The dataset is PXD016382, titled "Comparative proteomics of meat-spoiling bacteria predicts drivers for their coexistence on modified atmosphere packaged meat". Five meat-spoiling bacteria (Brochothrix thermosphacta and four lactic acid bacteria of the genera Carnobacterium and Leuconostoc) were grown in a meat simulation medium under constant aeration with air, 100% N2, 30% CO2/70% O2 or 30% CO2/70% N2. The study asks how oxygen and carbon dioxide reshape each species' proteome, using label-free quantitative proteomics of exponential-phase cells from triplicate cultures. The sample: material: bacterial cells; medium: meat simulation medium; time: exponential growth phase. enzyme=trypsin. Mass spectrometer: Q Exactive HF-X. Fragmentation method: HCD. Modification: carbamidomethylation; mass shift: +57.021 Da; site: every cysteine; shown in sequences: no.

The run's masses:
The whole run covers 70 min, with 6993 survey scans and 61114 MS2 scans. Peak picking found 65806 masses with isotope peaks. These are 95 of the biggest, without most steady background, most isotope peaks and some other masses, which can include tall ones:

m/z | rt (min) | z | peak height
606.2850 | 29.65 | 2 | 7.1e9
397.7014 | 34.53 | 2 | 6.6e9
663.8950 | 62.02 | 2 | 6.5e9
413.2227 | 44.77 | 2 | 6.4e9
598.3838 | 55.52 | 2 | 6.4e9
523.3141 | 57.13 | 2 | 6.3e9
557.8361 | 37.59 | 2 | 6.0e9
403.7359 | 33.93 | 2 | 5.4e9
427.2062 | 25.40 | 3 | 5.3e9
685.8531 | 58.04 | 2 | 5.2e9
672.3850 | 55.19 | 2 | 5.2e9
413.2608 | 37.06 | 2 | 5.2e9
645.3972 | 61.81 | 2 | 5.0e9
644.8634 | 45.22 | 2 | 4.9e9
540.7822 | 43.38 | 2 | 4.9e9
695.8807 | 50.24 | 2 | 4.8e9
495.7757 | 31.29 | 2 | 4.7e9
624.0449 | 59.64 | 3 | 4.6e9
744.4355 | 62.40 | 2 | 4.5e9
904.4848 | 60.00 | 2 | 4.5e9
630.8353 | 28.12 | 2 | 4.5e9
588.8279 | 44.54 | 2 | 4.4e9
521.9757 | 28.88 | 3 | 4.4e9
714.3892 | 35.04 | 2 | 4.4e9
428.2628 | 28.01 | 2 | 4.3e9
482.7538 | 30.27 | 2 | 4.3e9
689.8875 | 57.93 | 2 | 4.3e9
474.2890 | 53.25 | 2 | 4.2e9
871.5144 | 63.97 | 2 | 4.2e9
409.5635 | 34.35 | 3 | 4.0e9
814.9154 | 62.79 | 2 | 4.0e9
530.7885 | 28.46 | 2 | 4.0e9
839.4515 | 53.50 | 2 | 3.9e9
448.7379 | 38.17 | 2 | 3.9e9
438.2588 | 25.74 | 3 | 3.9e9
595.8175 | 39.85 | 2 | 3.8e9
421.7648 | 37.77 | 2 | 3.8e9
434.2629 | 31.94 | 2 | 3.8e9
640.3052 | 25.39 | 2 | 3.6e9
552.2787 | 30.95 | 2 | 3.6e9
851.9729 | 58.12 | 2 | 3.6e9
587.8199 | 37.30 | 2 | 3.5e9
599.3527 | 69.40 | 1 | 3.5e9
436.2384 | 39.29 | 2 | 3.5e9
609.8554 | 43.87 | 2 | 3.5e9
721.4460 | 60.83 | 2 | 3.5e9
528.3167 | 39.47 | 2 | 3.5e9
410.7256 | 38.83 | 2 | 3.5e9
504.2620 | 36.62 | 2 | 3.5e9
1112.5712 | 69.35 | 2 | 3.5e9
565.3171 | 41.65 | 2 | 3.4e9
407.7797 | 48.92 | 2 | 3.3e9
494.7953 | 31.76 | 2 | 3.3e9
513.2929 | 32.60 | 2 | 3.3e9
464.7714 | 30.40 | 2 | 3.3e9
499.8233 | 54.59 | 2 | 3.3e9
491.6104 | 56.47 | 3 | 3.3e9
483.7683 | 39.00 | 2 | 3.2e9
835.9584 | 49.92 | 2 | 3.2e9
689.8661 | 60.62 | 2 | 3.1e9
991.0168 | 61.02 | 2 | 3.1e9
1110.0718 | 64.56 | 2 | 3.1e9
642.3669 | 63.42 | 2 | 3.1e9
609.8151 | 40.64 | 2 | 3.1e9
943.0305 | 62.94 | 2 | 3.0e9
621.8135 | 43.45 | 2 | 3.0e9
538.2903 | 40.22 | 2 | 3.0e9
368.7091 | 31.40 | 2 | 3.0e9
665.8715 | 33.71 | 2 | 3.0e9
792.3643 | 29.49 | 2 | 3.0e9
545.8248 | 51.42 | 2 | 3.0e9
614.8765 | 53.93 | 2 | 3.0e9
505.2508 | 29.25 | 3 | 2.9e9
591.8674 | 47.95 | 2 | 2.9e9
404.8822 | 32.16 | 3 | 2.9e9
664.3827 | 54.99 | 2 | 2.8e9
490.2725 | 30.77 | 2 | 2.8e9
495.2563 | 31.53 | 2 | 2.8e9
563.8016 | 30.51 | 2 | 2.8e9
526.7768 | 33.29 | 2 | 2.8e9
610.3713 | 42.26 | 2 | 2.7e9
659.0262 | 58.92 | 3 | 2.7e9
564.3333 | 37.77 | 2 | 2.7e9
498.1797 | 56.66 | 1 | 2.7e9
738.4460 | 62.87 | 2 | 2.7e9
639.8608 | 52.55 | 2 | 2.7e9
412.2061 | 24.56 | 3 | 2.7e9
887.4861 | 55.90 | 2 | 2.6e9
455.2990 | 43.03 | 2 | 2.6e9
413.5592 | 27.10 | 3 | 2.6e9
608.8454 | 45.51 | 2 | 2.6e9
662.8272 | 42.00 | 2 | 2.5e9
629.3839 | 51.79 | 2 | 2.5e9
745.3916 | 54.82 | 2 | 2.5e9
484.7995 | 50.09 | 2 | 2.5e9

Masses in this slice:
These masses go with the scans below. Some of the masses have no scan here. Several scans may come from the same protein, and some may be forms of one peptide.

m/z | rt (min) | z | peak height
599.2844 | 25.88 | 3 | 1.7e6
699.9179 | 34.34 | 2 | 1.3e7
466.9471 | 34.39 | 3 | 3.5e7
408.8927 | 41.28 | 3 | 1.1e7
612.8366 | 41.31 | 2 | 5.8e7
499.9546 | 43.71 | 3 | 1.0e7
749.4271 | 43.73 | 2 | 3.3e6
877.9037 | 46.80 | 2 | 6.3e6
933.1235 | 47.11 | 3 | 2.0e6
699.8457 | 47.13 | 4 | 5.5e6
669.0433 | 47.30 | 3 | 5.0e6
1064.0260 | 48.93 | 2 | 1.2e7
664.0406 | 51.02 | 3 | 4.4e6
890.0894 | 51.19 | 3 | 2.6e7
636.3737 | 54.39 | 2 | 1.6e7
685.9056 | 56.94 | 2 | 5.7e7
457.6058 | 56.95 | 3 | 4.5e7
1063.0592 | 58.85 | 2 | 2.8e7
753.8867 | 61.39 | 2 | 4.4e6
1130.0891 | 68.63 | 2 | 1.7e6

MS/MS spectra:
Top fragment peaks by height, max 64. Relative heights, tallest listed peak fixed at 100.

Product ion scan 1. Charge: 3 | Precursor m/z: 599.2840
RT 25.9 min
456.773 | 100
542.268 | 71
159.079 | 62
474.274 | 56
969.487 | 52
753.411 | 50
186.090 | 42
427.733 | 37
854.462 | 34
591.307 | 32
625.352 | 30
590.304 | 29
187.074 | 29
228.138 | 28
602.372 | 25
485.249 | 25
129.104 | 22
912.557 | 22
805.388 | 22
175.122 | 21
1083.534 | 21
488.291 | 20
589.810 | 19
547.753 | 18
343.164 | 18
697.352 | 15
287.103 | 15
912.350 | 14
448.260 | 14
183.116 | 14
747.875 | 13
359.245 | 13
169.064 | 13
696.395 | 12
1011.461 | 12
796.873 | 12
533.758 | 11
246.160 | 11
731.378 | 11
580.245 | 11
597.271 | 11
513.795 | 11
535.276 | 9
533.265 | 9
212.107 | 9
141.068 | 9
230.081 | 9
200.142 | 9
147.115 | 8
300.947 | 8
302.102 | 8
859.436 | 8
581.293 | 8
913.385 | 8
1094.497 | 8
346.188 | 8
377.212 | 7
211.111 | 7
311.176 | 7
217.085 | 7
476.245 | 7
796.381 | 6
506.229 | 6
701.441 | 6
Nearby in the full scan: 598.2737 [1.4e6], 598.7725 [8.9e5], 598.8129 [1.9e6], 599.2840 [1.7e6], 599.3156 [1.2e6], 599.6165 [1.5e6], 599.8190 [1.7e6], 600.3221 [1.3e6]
Assigned peaks:
| m/z | ion |
|---|---|
| 147.115 | y1 |
| 474.274 | y4 |
| 731.378 | y6 |
| 859.436 | y7 |
| 697.352 | y11++ |
| 747.875 | y12++ |
| 805.388 | y13++ |
| 187.074 | b2 |
| 302.102 | b3 |
| 597.271 | b10++ |
| 129.104 | y1-H2O |
| 796.381 | y13-H2O++ |
| 796.873 | y13-NH3++ |
| 169.064 | b2-H2O |
| 159.079 | a2 |
Likeliest peptide: DADTNEYKQQENNVK
Reliability: very high
Likely interfering peptide: INDTGAHEIAR, charge 2, m/z 598.81; its peaks: y1 175.122, b2 228.138, y2 246.160, b3 343.164, y3 359.245, y4 488.291, y5 625.352, y7 753.411, y8 854.462, y9 969.487, y10 1083.534

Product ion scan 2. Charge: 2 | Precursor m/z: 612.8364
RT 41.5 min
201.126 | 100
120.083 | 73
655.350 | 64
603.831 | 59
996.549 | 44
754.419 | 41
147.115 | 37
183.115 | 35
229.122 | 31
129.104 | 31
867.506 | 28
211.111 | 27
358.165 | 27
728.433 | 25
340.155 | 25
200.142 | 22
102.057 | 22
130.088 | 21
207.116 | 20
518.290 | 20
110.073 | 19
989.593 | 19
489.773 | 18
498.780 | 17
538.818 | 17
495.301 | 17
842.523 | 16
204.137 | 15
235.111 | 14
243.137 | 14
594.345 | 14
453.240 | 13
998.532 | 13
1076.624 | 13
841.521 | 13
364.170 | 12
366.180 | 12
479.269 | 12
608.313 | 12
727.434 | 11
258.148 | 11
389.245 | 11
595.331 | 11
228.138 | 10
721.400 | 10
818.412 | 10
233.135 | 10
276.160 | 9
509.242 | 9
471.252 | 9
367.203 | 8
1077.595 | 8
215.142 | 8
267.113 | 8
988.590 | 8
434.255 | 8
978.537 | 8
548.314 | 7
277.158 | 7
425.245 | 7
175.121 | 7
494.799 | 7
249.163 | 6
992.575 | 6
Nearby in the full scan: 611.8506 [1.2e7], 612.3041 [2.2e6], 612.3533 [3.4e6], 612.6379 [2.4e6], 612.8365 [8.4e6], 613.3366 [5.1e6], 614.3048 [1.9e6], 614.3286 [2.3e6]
Assigned peaks:
| m/z | ion |
|---|---|
| 147.115 | y1 |
| 276.160 | y2 |
| 389.245 | y3 |
| 518.290 | y4 |
| 655.350 | y5 |
| 754.419 | y6 |
| 867.506 | y7 |
| 434.255 | y7++ |
| 996.549 | y8 |
| 498.780 | y8++ |
| 548.314 | y9++ |
| 229.122 | b2 |
| 358.165 | b3 |
| 471.252 | b4 |
| 129.104 | y1-H2O |
| 130.088 | y1-NH3 |
| 258.148 | y2-H2O |
| 978.537 | y8-H2O |
| 489.773 | y8-H2O++ |
| 211.111 | b2-H2O |
| 340.155 | b3-H2O |
| 453.240 | b4-H2O |
| 818.412 | b7-H2O |
| 102.057 | a1 |
| 201.126 | a2 |
| 603.831 | precursor-H2O++ |
| 215.142 | internal-EL-CO |
| 243.137 | internal-EL |
| 267.113 | internal-HE |
| 366.180 | internal-VHE |
| 479.269 | internal-ELVH |
| 509.242 | internal-HELE |
| 110.073 | immonium H |
Likeliest peptide: EVELVHELEK
Reliability: very high

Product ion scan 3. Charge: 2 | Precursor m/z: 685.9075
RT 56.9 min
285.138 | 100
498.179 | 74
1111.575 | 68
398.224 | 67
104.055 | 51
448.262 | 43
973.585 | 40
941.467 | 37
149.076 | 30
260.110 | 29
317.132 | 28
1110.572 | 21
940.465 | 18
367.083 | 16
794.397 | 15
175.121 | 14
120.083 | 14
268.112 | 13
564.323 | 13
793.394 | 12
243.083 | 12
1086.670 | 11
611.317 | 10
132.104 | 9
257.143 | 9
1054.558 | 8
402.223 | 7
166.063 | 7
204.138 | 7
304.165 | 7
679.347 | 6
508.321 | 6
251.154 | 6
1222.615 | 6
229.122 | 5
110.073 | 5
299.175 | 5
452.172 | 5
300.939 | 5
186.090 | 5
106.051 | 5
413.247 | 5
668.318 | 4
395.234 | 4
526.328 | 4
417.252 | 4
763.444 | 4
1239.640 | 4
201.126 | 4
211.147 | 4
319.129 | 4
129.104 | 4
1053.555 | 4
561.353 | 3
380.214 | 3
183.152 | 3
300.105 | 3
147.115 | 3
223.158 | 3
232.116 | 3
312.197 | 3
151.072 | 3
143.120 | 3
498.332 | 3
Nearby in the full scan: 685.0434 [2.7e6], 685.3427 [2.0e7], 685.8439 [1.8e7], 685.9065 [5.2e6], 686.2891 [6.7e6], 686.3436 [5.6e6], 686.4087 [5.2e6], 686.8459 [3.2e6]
Assigned peaks:
| m/z | ion |
|---|---|
| 147.115 | y1 |
| 204.138 | y2 |
| 448.262 | y4 |
| 763.444 | y7 |
| 973.585 | y9 |
| 1086.670 | y10 |
| 285.138 | b2 |
| 398.224 | b3 |
| 129.104 | y1-H2O |
| 380.214 | b3-H2O |
| 257.143 | a2 |
| 312.197 | internal-PIT |
| 413.247 | internal-PITT |
| 526.328 | internal-PITTL |
| 110.073 | immonium H |
| 120.083 | immonium F |
Likeliest peptide: FHLPITTLPFGK
Reliability: very high

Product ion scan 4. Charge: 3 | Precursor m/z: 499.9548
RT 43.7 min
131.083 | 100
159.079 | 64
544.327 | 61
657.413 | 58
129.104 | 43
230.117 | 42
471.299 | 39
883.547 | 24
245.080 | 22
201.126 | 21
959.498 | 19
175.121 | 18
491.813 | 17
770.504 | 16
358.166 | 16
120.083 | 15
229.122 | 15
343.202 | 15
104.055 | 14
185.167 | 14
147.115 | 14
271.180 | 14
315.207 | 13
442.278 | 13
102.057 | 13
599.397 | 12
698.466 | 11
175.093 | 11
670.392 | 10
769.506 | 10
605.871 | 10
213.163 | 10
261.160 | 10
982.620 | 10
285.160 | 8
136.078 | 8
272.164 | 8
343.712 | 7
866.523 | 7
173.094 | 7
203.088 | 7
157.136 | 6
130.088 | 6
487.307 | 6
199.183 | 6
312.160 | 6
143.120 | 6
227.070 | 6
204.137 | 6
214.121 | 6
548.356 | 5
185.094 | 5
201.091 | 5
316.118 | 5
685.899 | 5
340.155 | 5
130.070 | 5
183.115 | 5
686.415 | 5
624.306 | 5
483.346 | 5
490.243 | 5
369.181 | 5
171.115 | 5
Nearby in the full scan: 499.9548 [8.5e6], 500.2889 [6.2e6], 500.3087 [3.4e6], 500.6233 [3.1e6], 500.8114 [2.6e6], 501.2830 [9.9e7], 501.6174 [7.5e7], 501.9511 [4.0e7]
Assigned peaks:
| m/z | ion |
|---|---|
| 147.115 | y1 |
| 261.160 | y2 |
| 131.083 | y2++ |
| 471.299 | y4 |
| 599.397 | y5 |
| 698.466 | y6 |
| 769.506 | y7 |
| 883.547 | y8 |
| 442.278 | y8++ |
| 982.620 | y9 |
| 491.813 | y9++ |
| 548.356 | y10++ |
| 605.871 | y11++ |
| 670.392 | y12++ |
| 159.079 | b2 |
| 129.104 | y1-H2O |
| 130.088 | y1-NH3 |
| 866.523 | y8-NH3 |
| 285.160 | internal-VNA |
| 316.118 | internal-AED |
| 340.155 | internal-EDI-H2O |
| 358.166 | internal-EDI |
| 102.057 | immonium E |
Likeliest peptide: SAEDIVNAVKPLNK
Reliability: very high

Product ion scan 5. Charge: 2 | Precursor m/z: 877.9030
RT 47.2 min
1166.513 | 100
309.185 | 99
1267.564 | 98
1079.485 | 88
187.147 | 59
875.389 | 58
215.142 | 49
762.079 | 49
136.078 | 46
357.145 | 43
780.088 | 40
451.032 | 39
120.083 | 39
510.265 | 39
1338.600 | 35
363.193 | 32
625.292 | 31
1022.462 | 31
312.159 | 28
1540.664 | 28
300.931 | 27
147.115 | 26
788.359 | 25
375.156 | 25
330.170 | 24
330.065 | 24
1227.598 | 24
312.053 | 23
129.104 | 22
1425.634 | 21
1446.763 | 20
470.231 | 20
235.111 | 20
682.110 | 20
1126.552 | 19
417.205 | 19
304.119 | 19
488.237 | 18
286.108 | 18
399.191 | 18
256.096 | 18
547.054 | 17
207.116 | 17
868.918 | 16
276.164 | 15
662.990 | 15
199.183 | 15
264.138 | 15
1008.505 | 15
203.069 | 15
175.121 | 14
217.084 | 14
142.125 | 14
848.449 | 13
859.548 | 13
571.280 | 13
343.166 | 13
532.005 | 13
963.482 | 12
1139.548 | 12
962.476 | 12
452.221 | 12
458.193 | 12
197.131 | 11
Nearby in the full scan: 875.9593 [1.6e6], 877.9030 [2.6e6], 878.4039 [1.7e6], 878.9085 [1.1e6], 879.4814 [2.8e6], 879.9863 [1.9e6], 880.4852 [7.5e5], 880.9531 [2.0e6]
Assigned peaks:
| m/z | ion |
|---|---|
| 147.115 | y1 |
| 363.193 | y3 |
| 510.265 | y4 |
| 625.292 | y5 |
| 788.359 | y6 |
| 875.389 | y7 |
| 1022.462 | y8 |
| 1079.485 | y9 |
| 1166.513 | y10 |
| 1267.564 | y11 |
| 1338.600 | y12 |
| 1425.634 | y13 |
| 1540.664 | y14 |
| 215.142 | b2 |
| 330.170 | b3 |
| 417.205 | b4 |
| 488.237 | b5 |
| 129.104 | y1-H2O |
| 197.131 | b2-H2O |
| 312.159 | b3-H2O |
| 399.191 | b4-H2O |
| 470.231 | b5-H2O |
| 571.280 | b6-H2O |
| 187.147 | a2 |
| 203.069 | internal-DS |
| 207.116 | internal-FS-CO |
| 217.084 | internal-TD |
| 235.111 | internal-FS |
| 286.108 | internal-TDS-H2O |
| 304.119 | internal-TDS |
| 375.156 | internal-TDSA |
| 120.083 | immonium F |
| 136.078 | immonium Y |
Likeliest peptide: LTDSATSGFSYDFSEK
Reliability: very high

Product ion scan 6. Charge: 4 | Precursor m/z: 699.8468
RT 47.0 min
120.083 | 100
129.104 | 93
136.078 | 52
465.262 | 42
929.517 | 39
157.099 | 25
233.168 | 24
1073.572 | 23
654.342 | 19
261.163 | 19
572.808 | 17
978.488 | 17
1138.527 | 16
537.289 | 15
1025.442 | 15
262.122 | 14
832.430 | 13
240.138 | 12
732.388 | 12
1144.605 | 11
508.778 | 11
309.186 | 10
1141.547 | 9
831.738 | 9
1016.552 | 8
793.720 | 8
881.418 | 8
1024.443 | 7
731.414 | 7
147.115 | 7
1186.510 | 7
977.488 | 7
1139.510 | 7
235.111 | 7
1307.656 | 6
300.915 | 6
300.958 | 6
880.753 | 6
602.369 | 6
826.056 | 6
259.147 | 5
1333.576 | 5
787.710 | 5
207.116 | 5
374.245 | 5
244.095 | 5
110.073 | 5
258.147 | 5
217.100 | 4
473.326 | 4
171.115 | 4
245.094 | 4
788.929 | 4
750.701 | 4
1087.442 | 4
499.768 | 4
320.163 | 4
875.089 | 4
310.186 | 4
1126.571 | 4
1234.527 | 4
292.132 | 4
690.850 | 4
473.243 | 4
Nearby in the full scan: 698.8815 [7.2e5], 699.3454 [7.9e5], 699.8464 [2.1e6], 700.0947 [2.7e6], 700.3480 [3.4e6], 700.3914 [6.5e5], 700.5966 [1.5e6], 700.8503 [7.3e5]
Assigned peaks:
| m/z | ion |
|---|---|
| 147.115 | y1 |
| 473.326 | y4 |
| 602.369 | y5 |
| 731.414 | y6 |
| 929.517 | y8 |
| 465.262 | y8++ |
| 1016.552 | y9 |
| 508.778 | y9++ |
| 1073.572 | y10 |
| 537.289 | y10++ |
| 1144.605 | y11 |
| 572.808 | y11++ |
| 654.342 | y12++ |
| 732.388 | y14++ |
| 788.929 | y15++ |
| 750.701 | y20+++ |
| 793.720 | y21+++ |
| 831.738 | y22+++ |
| 880.753 | y23+++ |
| 157.099 | b2 |
| 1333.576 | b11 |
| 499.768 | y9-H2O++ |
| 129.104 | a2 |
| 171.115 | internal-LG |
| 207.116 | internal-YA-CO |
| 235.111 | internal-YA |
| 244.095 | internal-NE |
| 262.122 | internal-FN |
| 292.132 | internal-YAG |
| 320.163 | internal-GVY |
| 110.073 | immonium H |
| 120.083 | immonium F |
| 136.078 | immonium Y |
Likeliest peptide: GVFNEEDEHYLGVYAGSPTEEGLRK
Reliability: very high

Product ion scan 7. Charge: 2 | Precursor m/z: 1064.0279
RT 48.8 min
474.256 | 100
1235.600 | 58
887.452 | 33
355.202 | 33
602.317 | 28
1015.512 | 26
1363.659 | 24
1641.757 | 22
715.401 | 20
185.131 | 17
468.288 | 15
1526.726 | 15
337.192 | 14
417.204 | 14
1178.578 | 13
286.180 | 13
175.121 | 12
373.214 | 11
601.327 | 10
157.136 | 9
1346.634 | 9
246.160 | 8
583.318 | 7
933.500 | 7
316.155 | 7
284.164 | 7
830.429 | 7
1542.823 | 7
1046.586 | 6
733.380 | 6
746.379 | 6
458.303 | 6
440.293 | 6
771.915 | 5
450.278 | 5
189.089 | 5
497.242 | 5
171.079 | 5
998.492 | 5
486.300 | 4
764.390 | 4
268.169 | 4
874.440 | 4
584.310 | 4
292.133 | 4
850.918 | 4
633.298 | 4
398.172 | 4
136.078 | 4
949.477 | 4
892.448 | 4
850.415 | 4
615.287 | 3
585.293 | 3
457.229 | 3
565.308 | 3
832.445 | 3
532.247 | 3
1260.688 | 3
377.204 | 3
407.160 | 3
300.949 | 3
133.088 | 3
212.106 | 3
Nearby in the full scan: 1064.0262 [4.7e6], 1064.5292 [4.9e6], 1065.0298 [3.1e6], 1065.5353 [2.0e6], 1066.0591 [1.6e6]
Assigned peaks:
| m/z | ion |
|---|---|
| 175.121 | y1 |
| 246.160 | y2 |
| 377.204 | y3 |
| 474.256 | y4 |
| 602.317 | y5 |
| 715.401 | y6 |
| 830.429 | y7 |
| 887.452 | y8 |
| 1015.512 | y9 |
| 1178.578 | y10 |
| 1235.600 | y11 |
| 1363.659 | y12 |
| 1526.726 | y13 |
| 1641.757 | y14 |
| 185.131 | b2 |
| 286.180 | b3 |
| 373.214 | b4 |
| 486.300 | b5 |
| 601.327 | b6 |
| 764.390 | b7 |
| 892.448 | b8 |
| 949.477 | b9 |
| 457.229 | y4-NH3 |
| 585.293 | y5-NH3 |
| 998.492 | y9-NH3 |
| 1346.634 | y12-NH3 |
| 268.169 | b3-H2O |
| 355.202 | b4-H2O |
| 468.288 | b5-H2O |
| 583.318 | b6-H2O |
| 746.379 | b7-H2O |
| 874.440 | b8-H2O |
| 157.136 | a2 |
| 458.303 | a5 |
| 171.079 | internal-TS-H2O |
| 189.089 | internal-TS |
| 292.133 | internal-YQ |
| 316.155 | internal-SID |
| 407.160 | internal-DYQ |
| 417.204 | internal-TSID |
| 136.078 | immonium Y |
Likeliest peptide: ALTSIDYQGYQGDIQPMAR
Reliability: very high

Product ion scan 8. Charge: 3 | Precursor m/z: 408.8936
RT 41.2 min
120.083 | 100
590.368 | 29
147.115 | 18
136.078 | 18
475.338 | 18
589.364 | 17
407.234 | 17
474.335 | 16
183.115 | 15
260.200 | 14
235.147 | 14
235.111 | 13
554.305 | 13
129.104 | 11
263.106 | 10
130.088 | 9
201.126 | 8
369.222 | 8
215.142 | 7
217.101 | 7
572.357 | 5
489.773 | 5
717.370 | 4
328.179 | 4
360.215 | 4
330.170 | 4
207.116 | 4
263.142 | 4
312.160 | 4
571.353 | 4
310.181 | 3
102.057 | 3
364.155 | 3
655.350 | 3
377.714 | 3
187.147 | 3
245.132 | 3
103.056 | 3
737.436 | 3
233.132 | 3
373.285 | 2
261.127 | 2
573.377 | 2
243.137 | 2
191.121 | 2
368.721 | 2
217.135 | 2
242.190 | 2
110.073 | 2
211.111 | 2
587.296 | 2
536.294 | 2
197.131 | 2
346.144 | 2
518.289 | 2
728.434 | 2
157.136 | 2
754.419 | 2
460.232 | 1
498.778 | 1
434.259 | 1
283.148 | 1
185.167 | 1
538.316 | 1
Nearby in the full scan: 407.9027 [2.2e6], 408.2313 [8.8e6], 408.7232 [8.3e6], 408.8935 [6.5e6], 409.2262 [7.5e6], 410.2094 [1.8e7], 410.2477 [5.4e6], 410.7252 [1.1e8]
The same neutral mass as scan 2, in a different charge state and at about the same time. The peaks in common include scan 2's y1, y4, y5, y6, y7++ and y8++.
Assigned peaks:
| m/z | ion |
|---|---|
| 147.115 | y1 |
| 518.289 | y4 |
| 655.350 | y5 |
| 328.179 | y5++ |
| 754.419 | y6 |
| 377.714 | y6++ |
| 434.259 | y7++ |
| 498.778 | y8++ |
| 129.104 | y1-H2O |
| 130.088 | y1-NH3 |
| 489.773 | y8-H2O++ |
| 211.111 | b2-H2O |
| 102.057 | a1 |
| 201.126 | a2 |
| 330.170 | a3 |
| 110.073 | immonium H |
Likeliest peptide: EVELVHELEK
Reliability: high

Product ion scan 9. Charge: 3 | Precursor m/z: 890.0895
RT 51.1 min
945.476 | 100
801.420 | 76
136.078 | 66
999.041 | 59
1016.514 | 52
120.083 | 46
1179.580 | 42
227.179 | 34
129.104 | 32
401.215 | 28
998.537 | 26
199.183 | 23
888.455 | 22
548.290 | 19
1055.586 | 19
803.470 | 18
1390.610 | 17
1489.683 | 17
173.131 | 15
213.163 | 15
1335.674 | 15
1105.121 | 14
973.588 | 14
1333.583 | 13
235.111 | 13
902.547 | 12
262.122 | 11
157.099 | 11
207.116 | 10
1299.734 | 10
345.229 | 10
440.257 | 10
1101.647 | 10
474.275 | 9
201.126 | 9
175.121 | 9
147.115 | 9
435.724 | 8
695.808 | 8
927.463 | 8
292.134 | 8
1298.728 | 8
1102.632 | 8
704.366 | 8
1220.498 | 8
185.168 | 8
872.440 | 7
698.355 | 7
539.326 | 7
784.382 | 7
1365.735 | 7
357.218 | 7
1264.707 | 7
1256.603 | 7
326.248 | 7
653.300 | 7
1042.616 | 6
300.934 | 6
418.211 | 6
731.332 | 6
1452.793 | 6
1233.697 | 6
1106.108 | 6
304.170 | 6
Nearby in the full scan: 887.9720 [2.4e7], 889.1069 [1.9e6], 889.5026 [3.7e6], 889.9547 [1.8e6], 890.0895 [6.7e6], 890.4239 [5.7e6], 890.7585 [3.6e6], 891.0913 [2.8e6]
Against scan 6, the neutral mass is about 128.11 Da lighter. Recurring here: scan 6's b2 and b11. Moved by the same mass, divided by the ion's charge: that scan's y8 to 801.420 (y7 here), y8++ to 401.215 (y7++ here), y9 to 888.455 (y8 here), y10 to 945.476 (y9 here), y11 to 1016.514 (y10 here).
Assigned peaks:
| m/z | ion |
|---|---|
| 175.121 | y1 |
| 345.229 | y3 |
| 474.275 | y4 |
| 704.366 | y6 |
| 801.420 | y7 |
| 401.215 | y7++ |
| 888.455 | y8 |
| 945.476 | y9 |
| 1016.514 | y10 |
| 1179.580 | y11 |
| 1335.674 | y13 |
| 157.099 | b2 |
| 304.170 | b3 |
| 418.211 | b4 |
| 1220.498 | b10 |
| 1333.583 | b11 |
| 1390.610 | b12 |
| 695.808 | b12++ |
| 1489.683 | b13 |
| 435.724 | y8-H2O++ |
| 927.463 | y9-H2O |
| 129.104 | a2 |
| 207.116 | internal-YA-CO |
| 235.111 | internal-YA |
| 262.122 | internal-FN |
| 292.134 | internal-YAG |
| 120.083 | immonium F |
| 136.078 | immonium Y |
Likeliest peptide: GVFNEEDEHYLGVYAGSPTEEGLR
Reliability: very high
Likely interfering peptide: IIVSTYQAVSGAGISAIK, charge 2, m/z 889.51; its peaks: y1 147.115, b2 227.179, b3 326.248, y9 803.470, y10 902.547, y12 1101.647, y13 1264.707, y15 1452.793

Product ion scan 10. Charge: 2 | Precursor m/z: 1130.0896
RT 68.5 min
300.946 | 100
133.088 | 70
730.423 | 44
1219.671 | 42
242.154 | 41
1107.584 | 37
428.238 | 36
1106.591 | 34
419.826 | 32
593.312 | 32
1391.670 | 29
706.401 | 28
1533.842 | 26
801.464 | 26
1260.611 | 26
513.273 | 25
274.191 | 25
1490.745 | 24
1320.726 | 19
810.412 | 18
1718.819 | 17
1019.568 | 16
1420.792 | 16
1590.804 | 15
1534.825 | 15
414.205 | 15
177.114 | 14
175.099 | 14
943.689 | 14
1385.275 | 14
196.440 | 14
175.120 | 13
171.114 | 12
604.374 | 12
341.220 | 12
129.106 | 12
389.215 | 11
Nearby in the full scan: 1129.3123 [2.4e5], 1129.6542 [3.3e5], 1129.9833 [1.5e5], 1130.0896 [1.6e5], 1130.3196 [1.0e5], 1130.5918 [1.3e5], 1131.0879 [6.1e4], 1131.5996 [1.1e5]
Assigned peaks:
| m/z | ion |
|---|---|
| 730.423 | y6 |
| 801.464 | y7 |
| 1260.611 | y11 |
| 1391.670 | y12 |
| 1490.745 | y13 |
| 1718.819 | y15 |
| 242.154 | b2 |
| 428.238 | b3 |
Likeliest peptide: LQWIEVVMDQTDAPELLMK
Reliability: high

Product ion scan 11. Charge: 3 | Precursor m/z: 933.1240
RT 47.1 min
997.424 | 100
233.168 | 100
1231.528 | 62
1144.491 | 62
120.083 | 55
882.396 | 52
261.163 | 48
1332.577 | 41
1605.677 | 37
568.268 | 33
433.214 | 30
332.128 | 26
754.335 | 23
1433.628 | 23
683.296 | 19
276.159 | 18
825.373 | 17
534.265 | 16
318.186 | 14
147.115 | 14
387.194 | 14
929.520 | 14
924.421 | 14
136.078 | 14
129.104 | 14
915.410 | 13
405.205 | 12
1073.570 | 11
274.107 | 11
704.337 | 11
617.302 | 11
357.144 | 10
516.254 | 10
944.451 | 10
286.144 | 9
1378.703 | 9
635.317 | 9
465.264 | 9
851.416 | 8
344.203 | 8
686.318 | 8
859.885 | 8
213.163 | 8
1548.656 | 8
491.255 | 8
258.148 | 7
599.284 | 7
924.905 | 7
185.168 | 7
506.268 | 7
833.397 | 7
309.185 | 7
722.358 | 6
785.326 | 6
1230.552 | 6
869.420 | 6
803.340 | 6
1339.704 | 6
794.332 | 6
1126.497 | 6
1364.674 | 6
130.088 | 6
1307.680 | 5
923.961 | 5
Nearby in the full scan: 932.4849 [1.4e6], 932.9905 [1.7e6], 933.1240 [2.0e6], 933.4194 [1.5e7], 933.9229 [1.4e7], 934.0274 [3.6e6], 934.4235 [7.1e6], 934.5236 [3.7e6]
Assigned peaks:
| m/z | ion |
|---|---|
| 147.115 | y1 |
| 929.520 | y8 |
| 465.264 | y8++ |
| 1073.570 | y10 |
| 1307.680 | y12 |
| 130.088 | y1-NH3 |
| 882.396 | b16-NH3++ |
| 129.104 | a2 |
| 120.083 | immonium F |
| 136.078 | immonium Y |
Likeliest peptide: GVFNEEDEHYLGVYAGSPTEEGLRK selected as M+1
Reliability: low

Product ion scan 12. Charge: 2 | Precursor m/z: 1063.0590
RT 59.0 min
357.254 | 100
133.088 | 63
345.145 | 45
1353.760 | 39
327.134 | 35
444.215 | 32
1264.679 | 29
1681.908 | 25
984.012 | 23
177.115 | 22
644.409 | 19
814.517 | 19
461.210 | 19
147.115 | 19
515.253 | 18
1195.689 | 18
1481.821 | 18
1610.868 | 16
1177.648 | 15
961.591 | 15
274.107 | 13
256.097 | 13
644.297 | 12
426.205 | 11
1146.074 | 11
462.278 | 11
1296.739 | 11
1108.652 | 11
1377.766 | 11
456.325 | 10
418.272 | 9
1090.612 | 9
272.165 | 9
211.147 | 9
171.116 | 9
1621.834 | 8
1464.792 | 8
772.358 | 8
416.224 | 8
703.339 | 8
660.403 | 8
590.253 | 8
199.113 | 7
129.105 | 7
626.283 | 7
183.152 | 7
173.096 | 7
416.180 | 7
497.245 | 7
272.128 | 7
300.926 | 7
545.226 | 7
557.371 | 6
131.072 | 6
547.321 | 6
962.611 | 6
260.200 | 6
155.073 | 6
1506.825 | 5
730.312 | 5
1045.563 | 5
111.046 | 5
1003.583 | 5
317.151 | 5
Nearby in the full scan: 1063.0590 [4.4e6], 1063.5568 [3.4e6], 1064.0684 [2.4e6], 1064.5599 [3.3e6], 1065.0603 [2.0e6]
Assigned peaks:
| m/z | ion |
|---|---|
| 147.115 | y1 |
| 260.200 | y2 |
| 357.254 | y3 |
| 456.325 | y4 |
| 557.371 | y5 |
| 644.409 | y6 |
| 814.517 | y8 |
| 961.591 | y9 |
| 1108.652 | y10 |
| 1195.689 | y11 |
| 1296.739 | y12 |
| 1353.760 | y13 |
| 1481.821 | y14 |
| 1610.868 | y15 |
| 1681.908 | y16 |
| 274.107 | b3 |
| 345.145 | b4 |
| 444.215 | b5 |
| 515.253 | b6 |
| 644.297 | b7 |
| 772.358 | b8 |
| 129.105 | y1-H2O |
| 1464.792 | y14-NH3 |
| 256.097 | b3-H2O |
| 327.134 | b4-H2O |
| 426.205 | b5-H2O |
| 497.245 | b6-H2O |
| 626.283 | b7-H2O |
| 317.151 | a4 |
| 171.116 | internal-AV |
| 173.096 | internal-TA |
| 183.152 | internal-PL-CO |
| 211.147 | internal-PL |
| 272.165 | internal-TAV |
Likeliest peptide: GDTAVAEQGTSFFGLSTVPLK
Reliability: very high
Likely interfering peptide: SAPTFDELSSSTEILETGIK, charge 2, m/z 1063.05; its peaks: y4 418.272, y6 660.403, y9 1003.583, y10 1090.612, y11 1177.648, y12 1264.679, y13 1377.766, y15 1621.834

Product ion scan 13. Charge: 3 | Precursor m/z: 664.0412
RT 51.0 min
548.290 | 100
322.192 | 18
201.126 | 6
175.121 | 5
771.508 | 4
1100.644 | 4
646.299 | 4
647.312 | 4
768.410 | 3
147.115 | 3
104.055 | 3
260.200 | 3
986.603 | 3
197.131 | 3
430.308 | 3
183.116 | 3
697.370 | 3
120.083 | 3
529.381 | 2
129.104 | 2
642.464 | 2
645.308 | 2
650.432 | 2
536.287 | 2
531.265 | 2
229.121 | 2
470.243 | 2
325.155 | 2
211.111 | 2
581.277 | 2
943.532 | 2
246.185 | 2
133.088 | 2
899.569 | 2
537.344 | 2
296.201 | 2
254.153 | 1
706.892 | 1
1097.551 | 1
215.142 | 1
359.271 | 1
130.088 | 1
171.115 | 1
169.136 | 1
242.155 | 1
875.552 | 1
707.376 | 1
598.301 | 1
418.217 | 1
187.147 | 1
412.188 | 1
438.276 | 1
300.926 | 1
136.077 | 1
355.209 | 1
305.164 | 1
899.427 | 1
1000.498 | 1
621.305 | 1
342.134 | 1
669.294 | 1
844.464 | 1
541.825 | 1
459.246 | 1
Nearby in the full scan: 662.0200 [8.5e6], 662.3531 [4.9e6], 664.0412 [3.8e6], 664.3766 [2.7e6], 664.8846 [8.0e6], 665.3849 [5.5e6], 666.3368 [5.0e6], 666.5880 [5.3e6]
Assigned peaks:
| m/z | ion |
|---|---|
| 147.115 | y1 |
| 355.209 | y3 |
| 470.243 | y4 |
| 598.301 | y5 |
| 697.370 | y6 |
| 768.410 | y7 |
| 1000.498 | y9 |
| 1097.551 | y10 |
| 621.305 | y12++ |
| 197.131 | b2 |
| 296.201 | b3 |
| 537.344 | b5 |
| 650.432 | b6 |
| 129.104 | y1-H2O |
| 130.088 | y1-NH3 |
| 581.277 | y5-NH3 |
| 875.552 | b9-H2O |
| 169.136 | a2 |
| 104.055 | immonium M |
Likeliest peptide: VPVIQIVGSPTMAVQN(+0.98)AHK
Reliability: high

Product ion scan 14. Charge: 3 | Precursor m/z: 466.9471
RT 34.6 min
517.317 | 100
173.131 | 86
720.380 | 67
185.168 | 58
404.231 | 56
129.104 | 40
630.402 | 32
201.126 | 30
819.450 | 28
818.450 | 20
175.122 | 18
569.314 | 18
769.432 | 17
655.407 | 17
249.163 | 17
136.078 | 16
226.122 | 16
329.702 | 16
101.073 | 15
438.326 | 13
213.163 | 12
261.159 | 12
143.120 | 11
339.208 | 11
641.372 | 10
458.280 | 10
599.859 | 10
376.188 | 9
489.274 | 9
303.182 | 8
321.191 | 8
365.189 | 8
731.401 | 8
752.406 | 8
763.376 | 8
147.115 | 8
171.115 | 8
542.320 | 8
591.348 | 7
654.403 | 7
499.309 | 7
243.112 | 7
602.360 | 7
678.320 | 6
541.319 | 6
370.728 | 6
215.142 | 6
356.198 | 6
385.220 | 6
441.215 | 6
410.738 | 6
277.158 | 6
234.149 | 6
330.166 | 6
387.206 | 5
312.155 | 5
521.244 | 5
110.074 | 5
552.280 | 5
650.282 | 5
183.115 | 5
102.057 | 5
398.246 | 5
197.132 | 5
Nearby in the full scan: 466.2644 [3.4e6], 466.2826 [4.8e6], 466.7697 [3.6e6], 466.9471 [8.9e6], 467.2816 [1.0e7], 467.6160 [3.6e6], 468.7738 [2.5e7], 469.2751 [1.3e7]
Assigned peaks:
| m/z | ion |
|---|---|
| 175.122 | y1 |
| 303.182 | y2 |
| 404.231 | y3 |
| 517.317 | y4 |
| 630.402 | y5 |
| 599.859 | y10++ |
| 201.126 | b2 |
| 641.372 | b6 |
| 321.191 | b6++ |
| 769.432 | b7 |
| 385.220 | b7++ |
| 387.206 | y3-NH3 |
| 499.309 | y4-H2O |
| 370.728 | y6-H2O++ |
| 591.348 | y10-NH3++ |
| 183.115 | b2-H2O |
| 752.406 | b7-NH3 |
| 173.131 | a2 |
| 197.132 | internal-LT-H2O |
| 215.142 | internal-LT |
| 243.112 | internal-NQ |
| 356.198 | internal-NQL |
| 441.215 | internal-PTNQ |
| 101.073 | immonium Q |
Likeliest peptide: SIKPTNQLLTQR
Reliability: very high
Likely interfering peptide: LSEIIDNK, charge 2, m/z 466.26; its peaks: y1 147.115, y2 261.159, y3 376.188, y4 489.274, y5 602.360, y6 731.401

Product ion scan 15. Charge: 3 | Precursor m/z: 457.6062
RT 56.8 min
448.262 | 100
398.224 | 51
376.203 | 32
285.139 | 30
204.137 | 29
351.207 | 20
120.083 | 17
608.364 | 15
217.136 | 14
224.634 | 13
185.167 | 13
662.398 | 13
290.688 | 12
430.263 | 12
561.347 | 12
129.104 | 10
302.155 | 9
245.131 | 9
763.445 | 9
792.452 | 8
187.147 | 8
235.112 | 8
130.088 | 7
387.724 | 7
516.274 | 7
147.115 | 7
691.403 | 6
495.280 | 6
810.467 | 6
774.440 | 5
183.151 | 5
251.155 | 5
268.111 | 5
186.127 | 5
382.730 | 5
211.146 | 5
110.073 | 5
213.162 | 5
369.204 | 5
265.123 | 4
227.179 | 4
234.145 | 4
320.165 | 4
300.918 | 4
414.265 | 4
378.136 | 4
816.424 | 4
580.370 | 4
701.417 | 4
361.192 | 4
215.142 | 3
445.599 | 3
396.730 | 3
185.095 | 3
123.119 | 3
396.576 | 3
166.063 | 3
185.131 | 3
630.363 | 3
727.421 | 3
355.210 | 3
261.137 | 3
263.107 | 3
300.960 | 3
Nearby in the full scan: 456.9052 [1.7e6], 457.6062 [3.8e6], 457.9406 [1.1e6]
The same neutral mass as scan 3, at another charge and at about the same time. Recurring here: that scan's b2, b3, y1, y2, y4 and y7.
Assigned peaks:
| m/z | ion |
|---|---|
| 147.115 | y1 |
| 204.137 | y2 |
| 351.207 | y3 |
| 448.262 | y4 |
| 224.634 | y4++ |
| 561.347 | y5 |
| 662.398 | y6 |
| 763.445 | y7 |
| 285.139 | b2 |
| 398.224 | b3 |
| 495.280 | b4 |
| 608.364 | b5 |
| 355.210 | b6++ |
| 810.467 | b7 |
| 129.104 | y1-H2O |
| 130.088 | y1-NH3 |
| 186.127 | y2-H2O |
| 691.403 | b6-H2O |
| 792.452 | b7-H2O |
| 396.730 | b7-H2O++ |
| 580.370 | a5 |
| 183.151 | internal-LP-CO |
| 187.147 | internal-IT-CO |
| 211.146 | internal-LP |
| 215.142 | internal-IT |
| 217.136 | internal-PF-CO |
| 245.131 | internal-PF |
| 251.155 | internal-HL |
| 302.155 | internal-PFG |
| 110.073 | immonium H |
| 120.083 | immonium F |
Likeliest peptide: FHLPITTLPFGK
Reliability: very high

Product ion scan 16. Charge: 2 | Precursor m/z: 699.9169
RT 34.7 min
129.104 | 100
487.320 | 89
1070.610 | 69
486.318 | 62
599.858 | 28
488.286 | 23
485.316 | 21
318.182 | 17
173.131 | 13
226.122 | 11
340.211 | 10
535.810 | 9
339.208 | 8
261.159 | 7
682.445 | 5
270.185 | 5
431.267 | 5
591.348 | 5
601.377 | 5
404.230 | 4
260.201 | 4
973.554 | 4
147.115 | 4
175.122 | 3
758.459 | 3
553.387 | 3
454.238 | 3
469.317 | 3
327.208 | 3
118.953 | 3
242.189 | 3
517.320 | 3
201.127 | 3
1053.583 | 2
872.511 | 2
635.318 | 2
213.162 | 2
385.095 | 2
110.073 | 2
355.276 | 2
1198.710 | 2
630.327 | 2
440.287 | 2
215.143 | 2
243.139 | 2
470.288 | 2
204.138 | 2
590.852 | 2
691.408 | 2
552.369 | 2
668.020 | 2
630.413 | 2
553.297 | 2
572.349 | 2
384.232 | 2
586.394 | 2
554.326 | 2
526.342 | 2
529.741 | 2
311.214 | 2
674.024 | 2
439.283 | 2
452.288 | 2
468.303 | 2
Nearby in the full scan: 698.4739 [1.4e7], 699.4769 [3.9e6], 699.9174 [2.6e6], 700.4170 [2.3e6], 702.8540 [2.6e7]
The same neutral mass as scan 14, at another charge and at about the same time. The peaks in common include that scan's b2, y1, y3, y4 and y10++.
Assigned peaks:
| m/z | ion |
|---|---|
| 175.122 | y1 |
| 404.230 | y3 |
| 517.320 | y4 |
| 758.459 | y6 |
| 872.511 | y7 |
| 973.554 | y8 |
| 1070.610 | y9 |
| 535.810 | y9++ |
| 1198.710 | y10 |
| 599.858 | y10++ |
| 201.127 | b2 |
| 1053.583 | y9-NH3 |
| 590.852 | y10-H2O++ |
| 591.348 | y10-NH3++ |
| 311.214 | b3-H2O |
| 173.131 | a2 |
| 691.408 | precursor-NH3++ |
| 327.208 | internal-KPT |
Likeliest peptide: SIKPTNQLLTQR
Reliability: very high

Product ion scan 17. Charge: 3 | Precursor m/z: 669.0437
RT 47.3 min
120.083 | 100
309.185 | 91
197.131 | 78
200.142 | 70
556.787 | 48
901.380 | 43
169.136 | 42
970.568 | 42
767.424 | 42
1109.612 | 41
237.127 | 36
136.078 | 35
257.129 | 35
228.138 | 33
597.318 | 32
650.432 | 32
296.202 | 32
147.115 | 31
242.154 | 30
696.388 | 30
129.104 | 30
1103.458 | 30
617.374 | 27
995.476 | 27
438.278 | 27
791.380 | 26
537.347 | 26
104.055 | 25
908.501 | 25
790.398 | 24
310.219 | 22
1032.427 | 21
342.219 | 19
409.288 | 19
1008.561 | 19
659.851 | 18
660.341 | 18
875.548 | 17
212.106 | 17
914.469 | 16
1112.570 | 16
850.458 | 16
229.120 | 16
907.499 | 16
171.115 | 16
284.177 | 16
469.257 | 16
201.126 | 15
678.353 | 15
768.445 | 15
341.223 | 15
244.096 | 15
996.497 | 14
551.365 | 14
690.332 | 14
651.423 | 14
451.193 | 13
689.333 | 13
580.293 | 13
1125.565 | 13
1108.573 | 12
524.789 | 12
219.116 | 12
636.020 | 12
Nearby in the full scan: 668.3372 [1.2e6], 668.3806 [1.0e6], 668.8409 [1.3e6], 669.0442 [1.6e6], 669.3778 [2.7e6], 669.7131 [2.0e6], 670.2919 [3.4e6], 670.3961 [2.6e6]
Against scan 13, this peptide measures about 15.01 Da heavier. The peaks in common include that scan's b2, b3, b5, b6 and y1. Shifted by that mass: scan 13's y10 to 1112.570.
Assigned peaks:
| m/z | ion |
|---|---|
| 147.115 | y1 |
| 284.177 | y2 |
| 469.257 | y4 |
| 597.318 | y5 |
| 696.388 | y6 |
| 767.424 | y7 |
| 914.469 | y8 |
| 1112.570 | y10 |
| 556.787 | y10++ |
| 678.353 | y13++ |
| 636.020 | y18+++ |
| 197.131 | b2 |
| 296.202 | b3 |
| 409.288 | b4 |
| 537.347 | b5 |
| 650.432 | b6 |
| 129.104 | y1-H2O |
| 580.293 | y5-NH3 |
| 524.789 | y10-CH4SO++ |
| 875.548 | b9-H2O |
| 169.136 | a2 |
| 310.219 | internal-PVI |
| 341.223 | internal-VIQ |
| 438.278 | internal-PVIQ |
| 551.365 | internal-PVIQI |
| 104.055 | immonium M |
Likeliest peptide: VPVIQIVGSPTM(+15.99)AVQNAHK
Reliability: very high

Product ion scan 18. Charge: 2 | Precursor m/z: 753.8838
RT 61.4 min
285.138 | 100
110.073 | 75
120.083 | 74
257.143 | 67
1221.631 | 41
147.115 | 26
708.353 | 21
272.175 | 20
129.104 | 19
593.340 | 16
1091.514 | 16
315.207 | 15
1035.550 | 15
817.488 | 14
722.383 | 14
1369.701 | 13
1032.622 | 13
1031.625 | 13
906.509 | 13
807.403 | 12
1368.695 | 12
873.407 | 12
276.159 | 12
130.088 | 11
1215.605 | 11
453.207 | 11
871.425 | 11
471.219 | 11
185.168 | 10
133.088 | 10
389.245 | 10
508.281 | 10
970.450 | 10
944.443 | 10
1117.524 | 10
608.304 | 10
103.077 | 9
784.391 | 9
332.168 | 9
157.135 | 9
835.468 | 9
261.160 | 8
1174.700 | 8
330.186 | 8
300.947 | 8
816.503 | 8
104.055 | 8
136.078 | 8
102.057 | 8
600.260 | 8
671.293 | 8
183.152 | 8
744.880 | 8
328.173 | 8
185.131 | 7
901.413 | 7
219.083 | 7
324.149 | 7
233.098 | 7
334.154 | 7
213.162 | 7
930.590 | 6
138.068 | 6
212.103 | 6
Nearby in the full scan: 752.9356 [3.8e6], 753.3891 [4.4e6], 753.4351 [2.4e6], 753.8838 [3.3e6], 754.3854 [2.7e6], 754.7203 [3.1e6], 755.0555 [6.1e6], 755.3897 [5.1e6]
Assigned peaks:
| m/z | ion |
|---|---|
| 147.115 | y1 |
| 276.159 | y2 |
| 389.245 | y3 |
| 593.340 | y5 |
| 722.383 | y6 |
| 835.468 | y7 |
| 906.509 | y8 |
| 1035.550 | y9 |
| 1221.631 | y10 |
| 1368.695 | y11 |
| 285.138 | b2 |
| 471.219 | b3 |
| 600.260 | b4 |
| 671.293 | b5 |
| 784.391 | b6 |
| 970.450 | b8 |
| 1117.524 | b9 |
| 129.104 | y1-H2O |
| 130.088 | y1-NH3 |
| 453.207 | b3-H2O |
| 257.143 | a2 |
| 744.880 | precursor-NH3++ |
| 157.135 | internal-AI-CO |
| 185.131 | internal-AI |
| 102.057 | immonium E |
| 110.073 | immonium H |
| 120.083 | immonium F |
| 1369.701 | y11 isotope |
Likeliest peptide: HFWEAIEGFLEK selected as M+1
Reliability: very high

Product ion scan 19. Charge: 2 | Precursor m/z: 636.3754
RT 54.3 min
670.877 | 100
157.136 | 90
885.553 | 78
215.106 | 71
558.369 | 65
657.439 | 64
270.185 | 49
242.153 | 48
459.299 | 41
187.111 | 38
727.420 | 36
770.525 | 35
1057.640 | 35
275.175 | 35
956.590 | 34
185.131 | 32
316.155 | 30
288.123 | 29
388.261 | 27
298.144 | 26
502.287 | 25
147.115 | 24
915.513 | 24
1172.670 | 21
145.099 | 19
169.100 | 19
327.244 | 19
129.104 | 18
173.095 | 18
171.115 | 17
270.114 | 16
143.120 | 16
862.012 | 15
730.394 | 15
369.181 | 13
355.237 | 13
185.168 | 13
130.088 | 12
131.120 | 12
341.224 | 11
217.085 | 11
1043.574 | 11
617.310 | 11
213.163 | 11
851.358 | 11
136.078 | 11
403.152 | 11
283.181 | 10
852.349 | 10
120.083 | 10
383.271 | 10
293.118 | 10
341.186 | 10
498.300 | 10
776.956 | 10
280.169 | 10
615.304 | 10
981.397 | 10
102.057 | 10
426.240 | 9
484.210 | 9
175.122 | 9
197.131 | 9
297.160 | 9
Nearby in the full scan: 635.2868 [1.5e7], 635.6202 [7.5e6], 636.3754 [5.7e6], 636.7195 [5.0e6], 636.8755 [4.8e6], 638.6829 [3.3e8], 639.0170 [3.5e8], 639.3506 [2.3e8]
Assigned peaks:
| m/z | ion |
|---|---|
| 147.115 | y1 |
| 275.175 | y3 |
| 388.261 | y4 |
| 459.299 | y5 |
| 558.369 | y6 |
| 657.439 | y7 |
| 770.525 | y8 |
| 885.553 | y9 |
| 956.590 | y10 |
| 1057.640 | y11 |
| 1172.670 | y12 |
| 215.106 | b2 |
| 316.155 | b3 |
| 615.304 | b6 |
| 129.104 | y1-H2O |
| 130.088 | y1-NH3 |
| 298.144 | b3-H2O |
| 369.181 | b4-H2O |
| 484.210 | b5-H2O |
| 187.111 | a2 |
| 143.120 | internal-VA-CO |
| 145.099 | internal-TA-CO |
| 171.115 | internal-VA |
| 173.095 | internal-TA |
| 185.168 | internal-LV-CO |
| 213.163 | internal-LV |
| 217.085 | internal-DT |
| 270.114 | internal-DTA-H2O |
| 270.185 | internal-VVA |
| 288.123 | internal-DTA |
| 341.224 | internal-VALG |
| 383.271 | internal-LVVA |
| 403.152 | internal-DTAD |
Likeliest peptide: VDTADLVVALGAK
Reliability: very high
Likely interfering peptide: AIGLVLPSLQGKLDGAAQR, charge 3, m/z 636.38; its peaks: y1 175.122, b2 185.131, b3 242.153, b4 355.237, y6 617.310, y7 730.394, y9 915.513, y10 1043.574

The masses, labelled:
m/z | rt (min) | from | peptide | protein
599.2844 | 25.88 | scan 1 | DADTNEYKQQENNVK | ERF family protein (A0A4R9CKF2)
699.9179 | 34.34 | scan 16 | SIKPTNQLLTQR | Alpha-keto-acid decarboxylase (A0A7Z8D0E1)
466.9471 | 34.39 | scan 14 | SIKPTNQLLTQR | Alpha-keto-acid decarboxylase (A0A7Z8D0E1)
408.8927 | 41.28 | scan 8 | EVELVHELEK | Alpha-keto-acid decarboxylase (A0A7Z8D0E1)
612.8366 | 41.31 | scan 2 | EVELVHELEK | Alpha-keto-acid decarboxylase (A0A7Z8D0E1)
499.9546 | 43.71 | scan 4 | SAEDIVNAVKPLNK | ERF family protein (A0A4R9CKF2)
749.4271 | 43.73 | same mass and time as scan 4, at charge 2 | SAEDIVNAVKPLNK | ERF family protein (A0A4R9CKF2)
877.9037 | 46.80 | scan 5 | LTDSATSGFSYDFSEK | Alpha-keto-acid decarboxylase (A0A7Z8D0E1)
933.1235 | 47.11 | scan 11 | GVFNEEDEHYLGVYAGSPTEEGLRK selected as M+1 (uncertain) | Alpha-keto-acid decarboxylase (A0A7Z8D0E1), if the peptide is right
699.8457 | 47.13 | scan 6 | GVFNEEDEHYLGVYAGSPTEEGLRK | Alpha-keto-acid decarboxylase (A0A7Z8D0E1)
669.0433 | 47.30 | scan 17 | VPVIQIVGSPTM(+15.99)AVQNAHK | Alpha-keto-acid decarboxylase (A0A7Z8D0E1)
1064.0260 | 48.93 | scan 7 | ALTSIDYQGYQGDIQPMAR | Alpha-keto-acid decarboxylase (A0A7Z8D0E1)
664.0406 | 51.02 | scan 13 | VPVIQIVGSPTMAVQN(+0.98)AHK | Alpha-keto-acid decarboxylase (A0A7Z8D0E1)
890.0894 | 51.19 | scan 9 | GVFNEEDEHYLGVYAGSPTEEGLR | Alpha-keto-acid decarboxylase (A0A7Z8D0E1)
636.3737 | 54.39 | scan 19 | VDTADLVVALGAK | Alpha-keto-acid decarboxylase (A0A7Z8D0E1)
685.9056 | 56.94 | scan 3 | FHLPITTLPFGK | Alpha-keto-acid decarboxylase (A0A7Z8D0E1)
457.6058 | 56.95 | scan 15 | FHLPITTLPFGK | Alpha-keto-acid decarboxylase (A0A7Z8D0E1)
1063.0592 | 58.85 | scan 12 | GDTAVAEQGTSFFGLSTVPLK | Alpha-keto-acid decarboxylase (A0A7Z8D0E1)
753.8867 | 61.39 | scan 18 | HFWEAIEGFLEK selected as M+1 | Alpha-keto-acid decarboxylase (A0A7Z8D0E1)
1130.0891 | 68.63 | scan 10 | LQWIEVVMDQTDAPELLMK | Alpha-keto-acid decarboxylase (A0A7Z8D0E1)

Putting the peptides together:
- Scans 1 and 4: 2 peptides of ERF family protein (MX635_08370, A0A4R9CKF2). These scans cover residues 34-47 and 125-139 of its 220 residues.
- Scans 2, 3, 5, 6, 7, 8, 9, 10, 12, 13, 14, 15, 16, 17, 18 and 19: 12 peptides of Alpha-keto-acid decarboxylase (CKN69_04060, A0A7Z8D0E1). These scans cover residues 91-109, 191-200, 232-268, 270-298, 326-344, 347-391 and 520-538 of its 548 residues. Scan 11 may belong here too.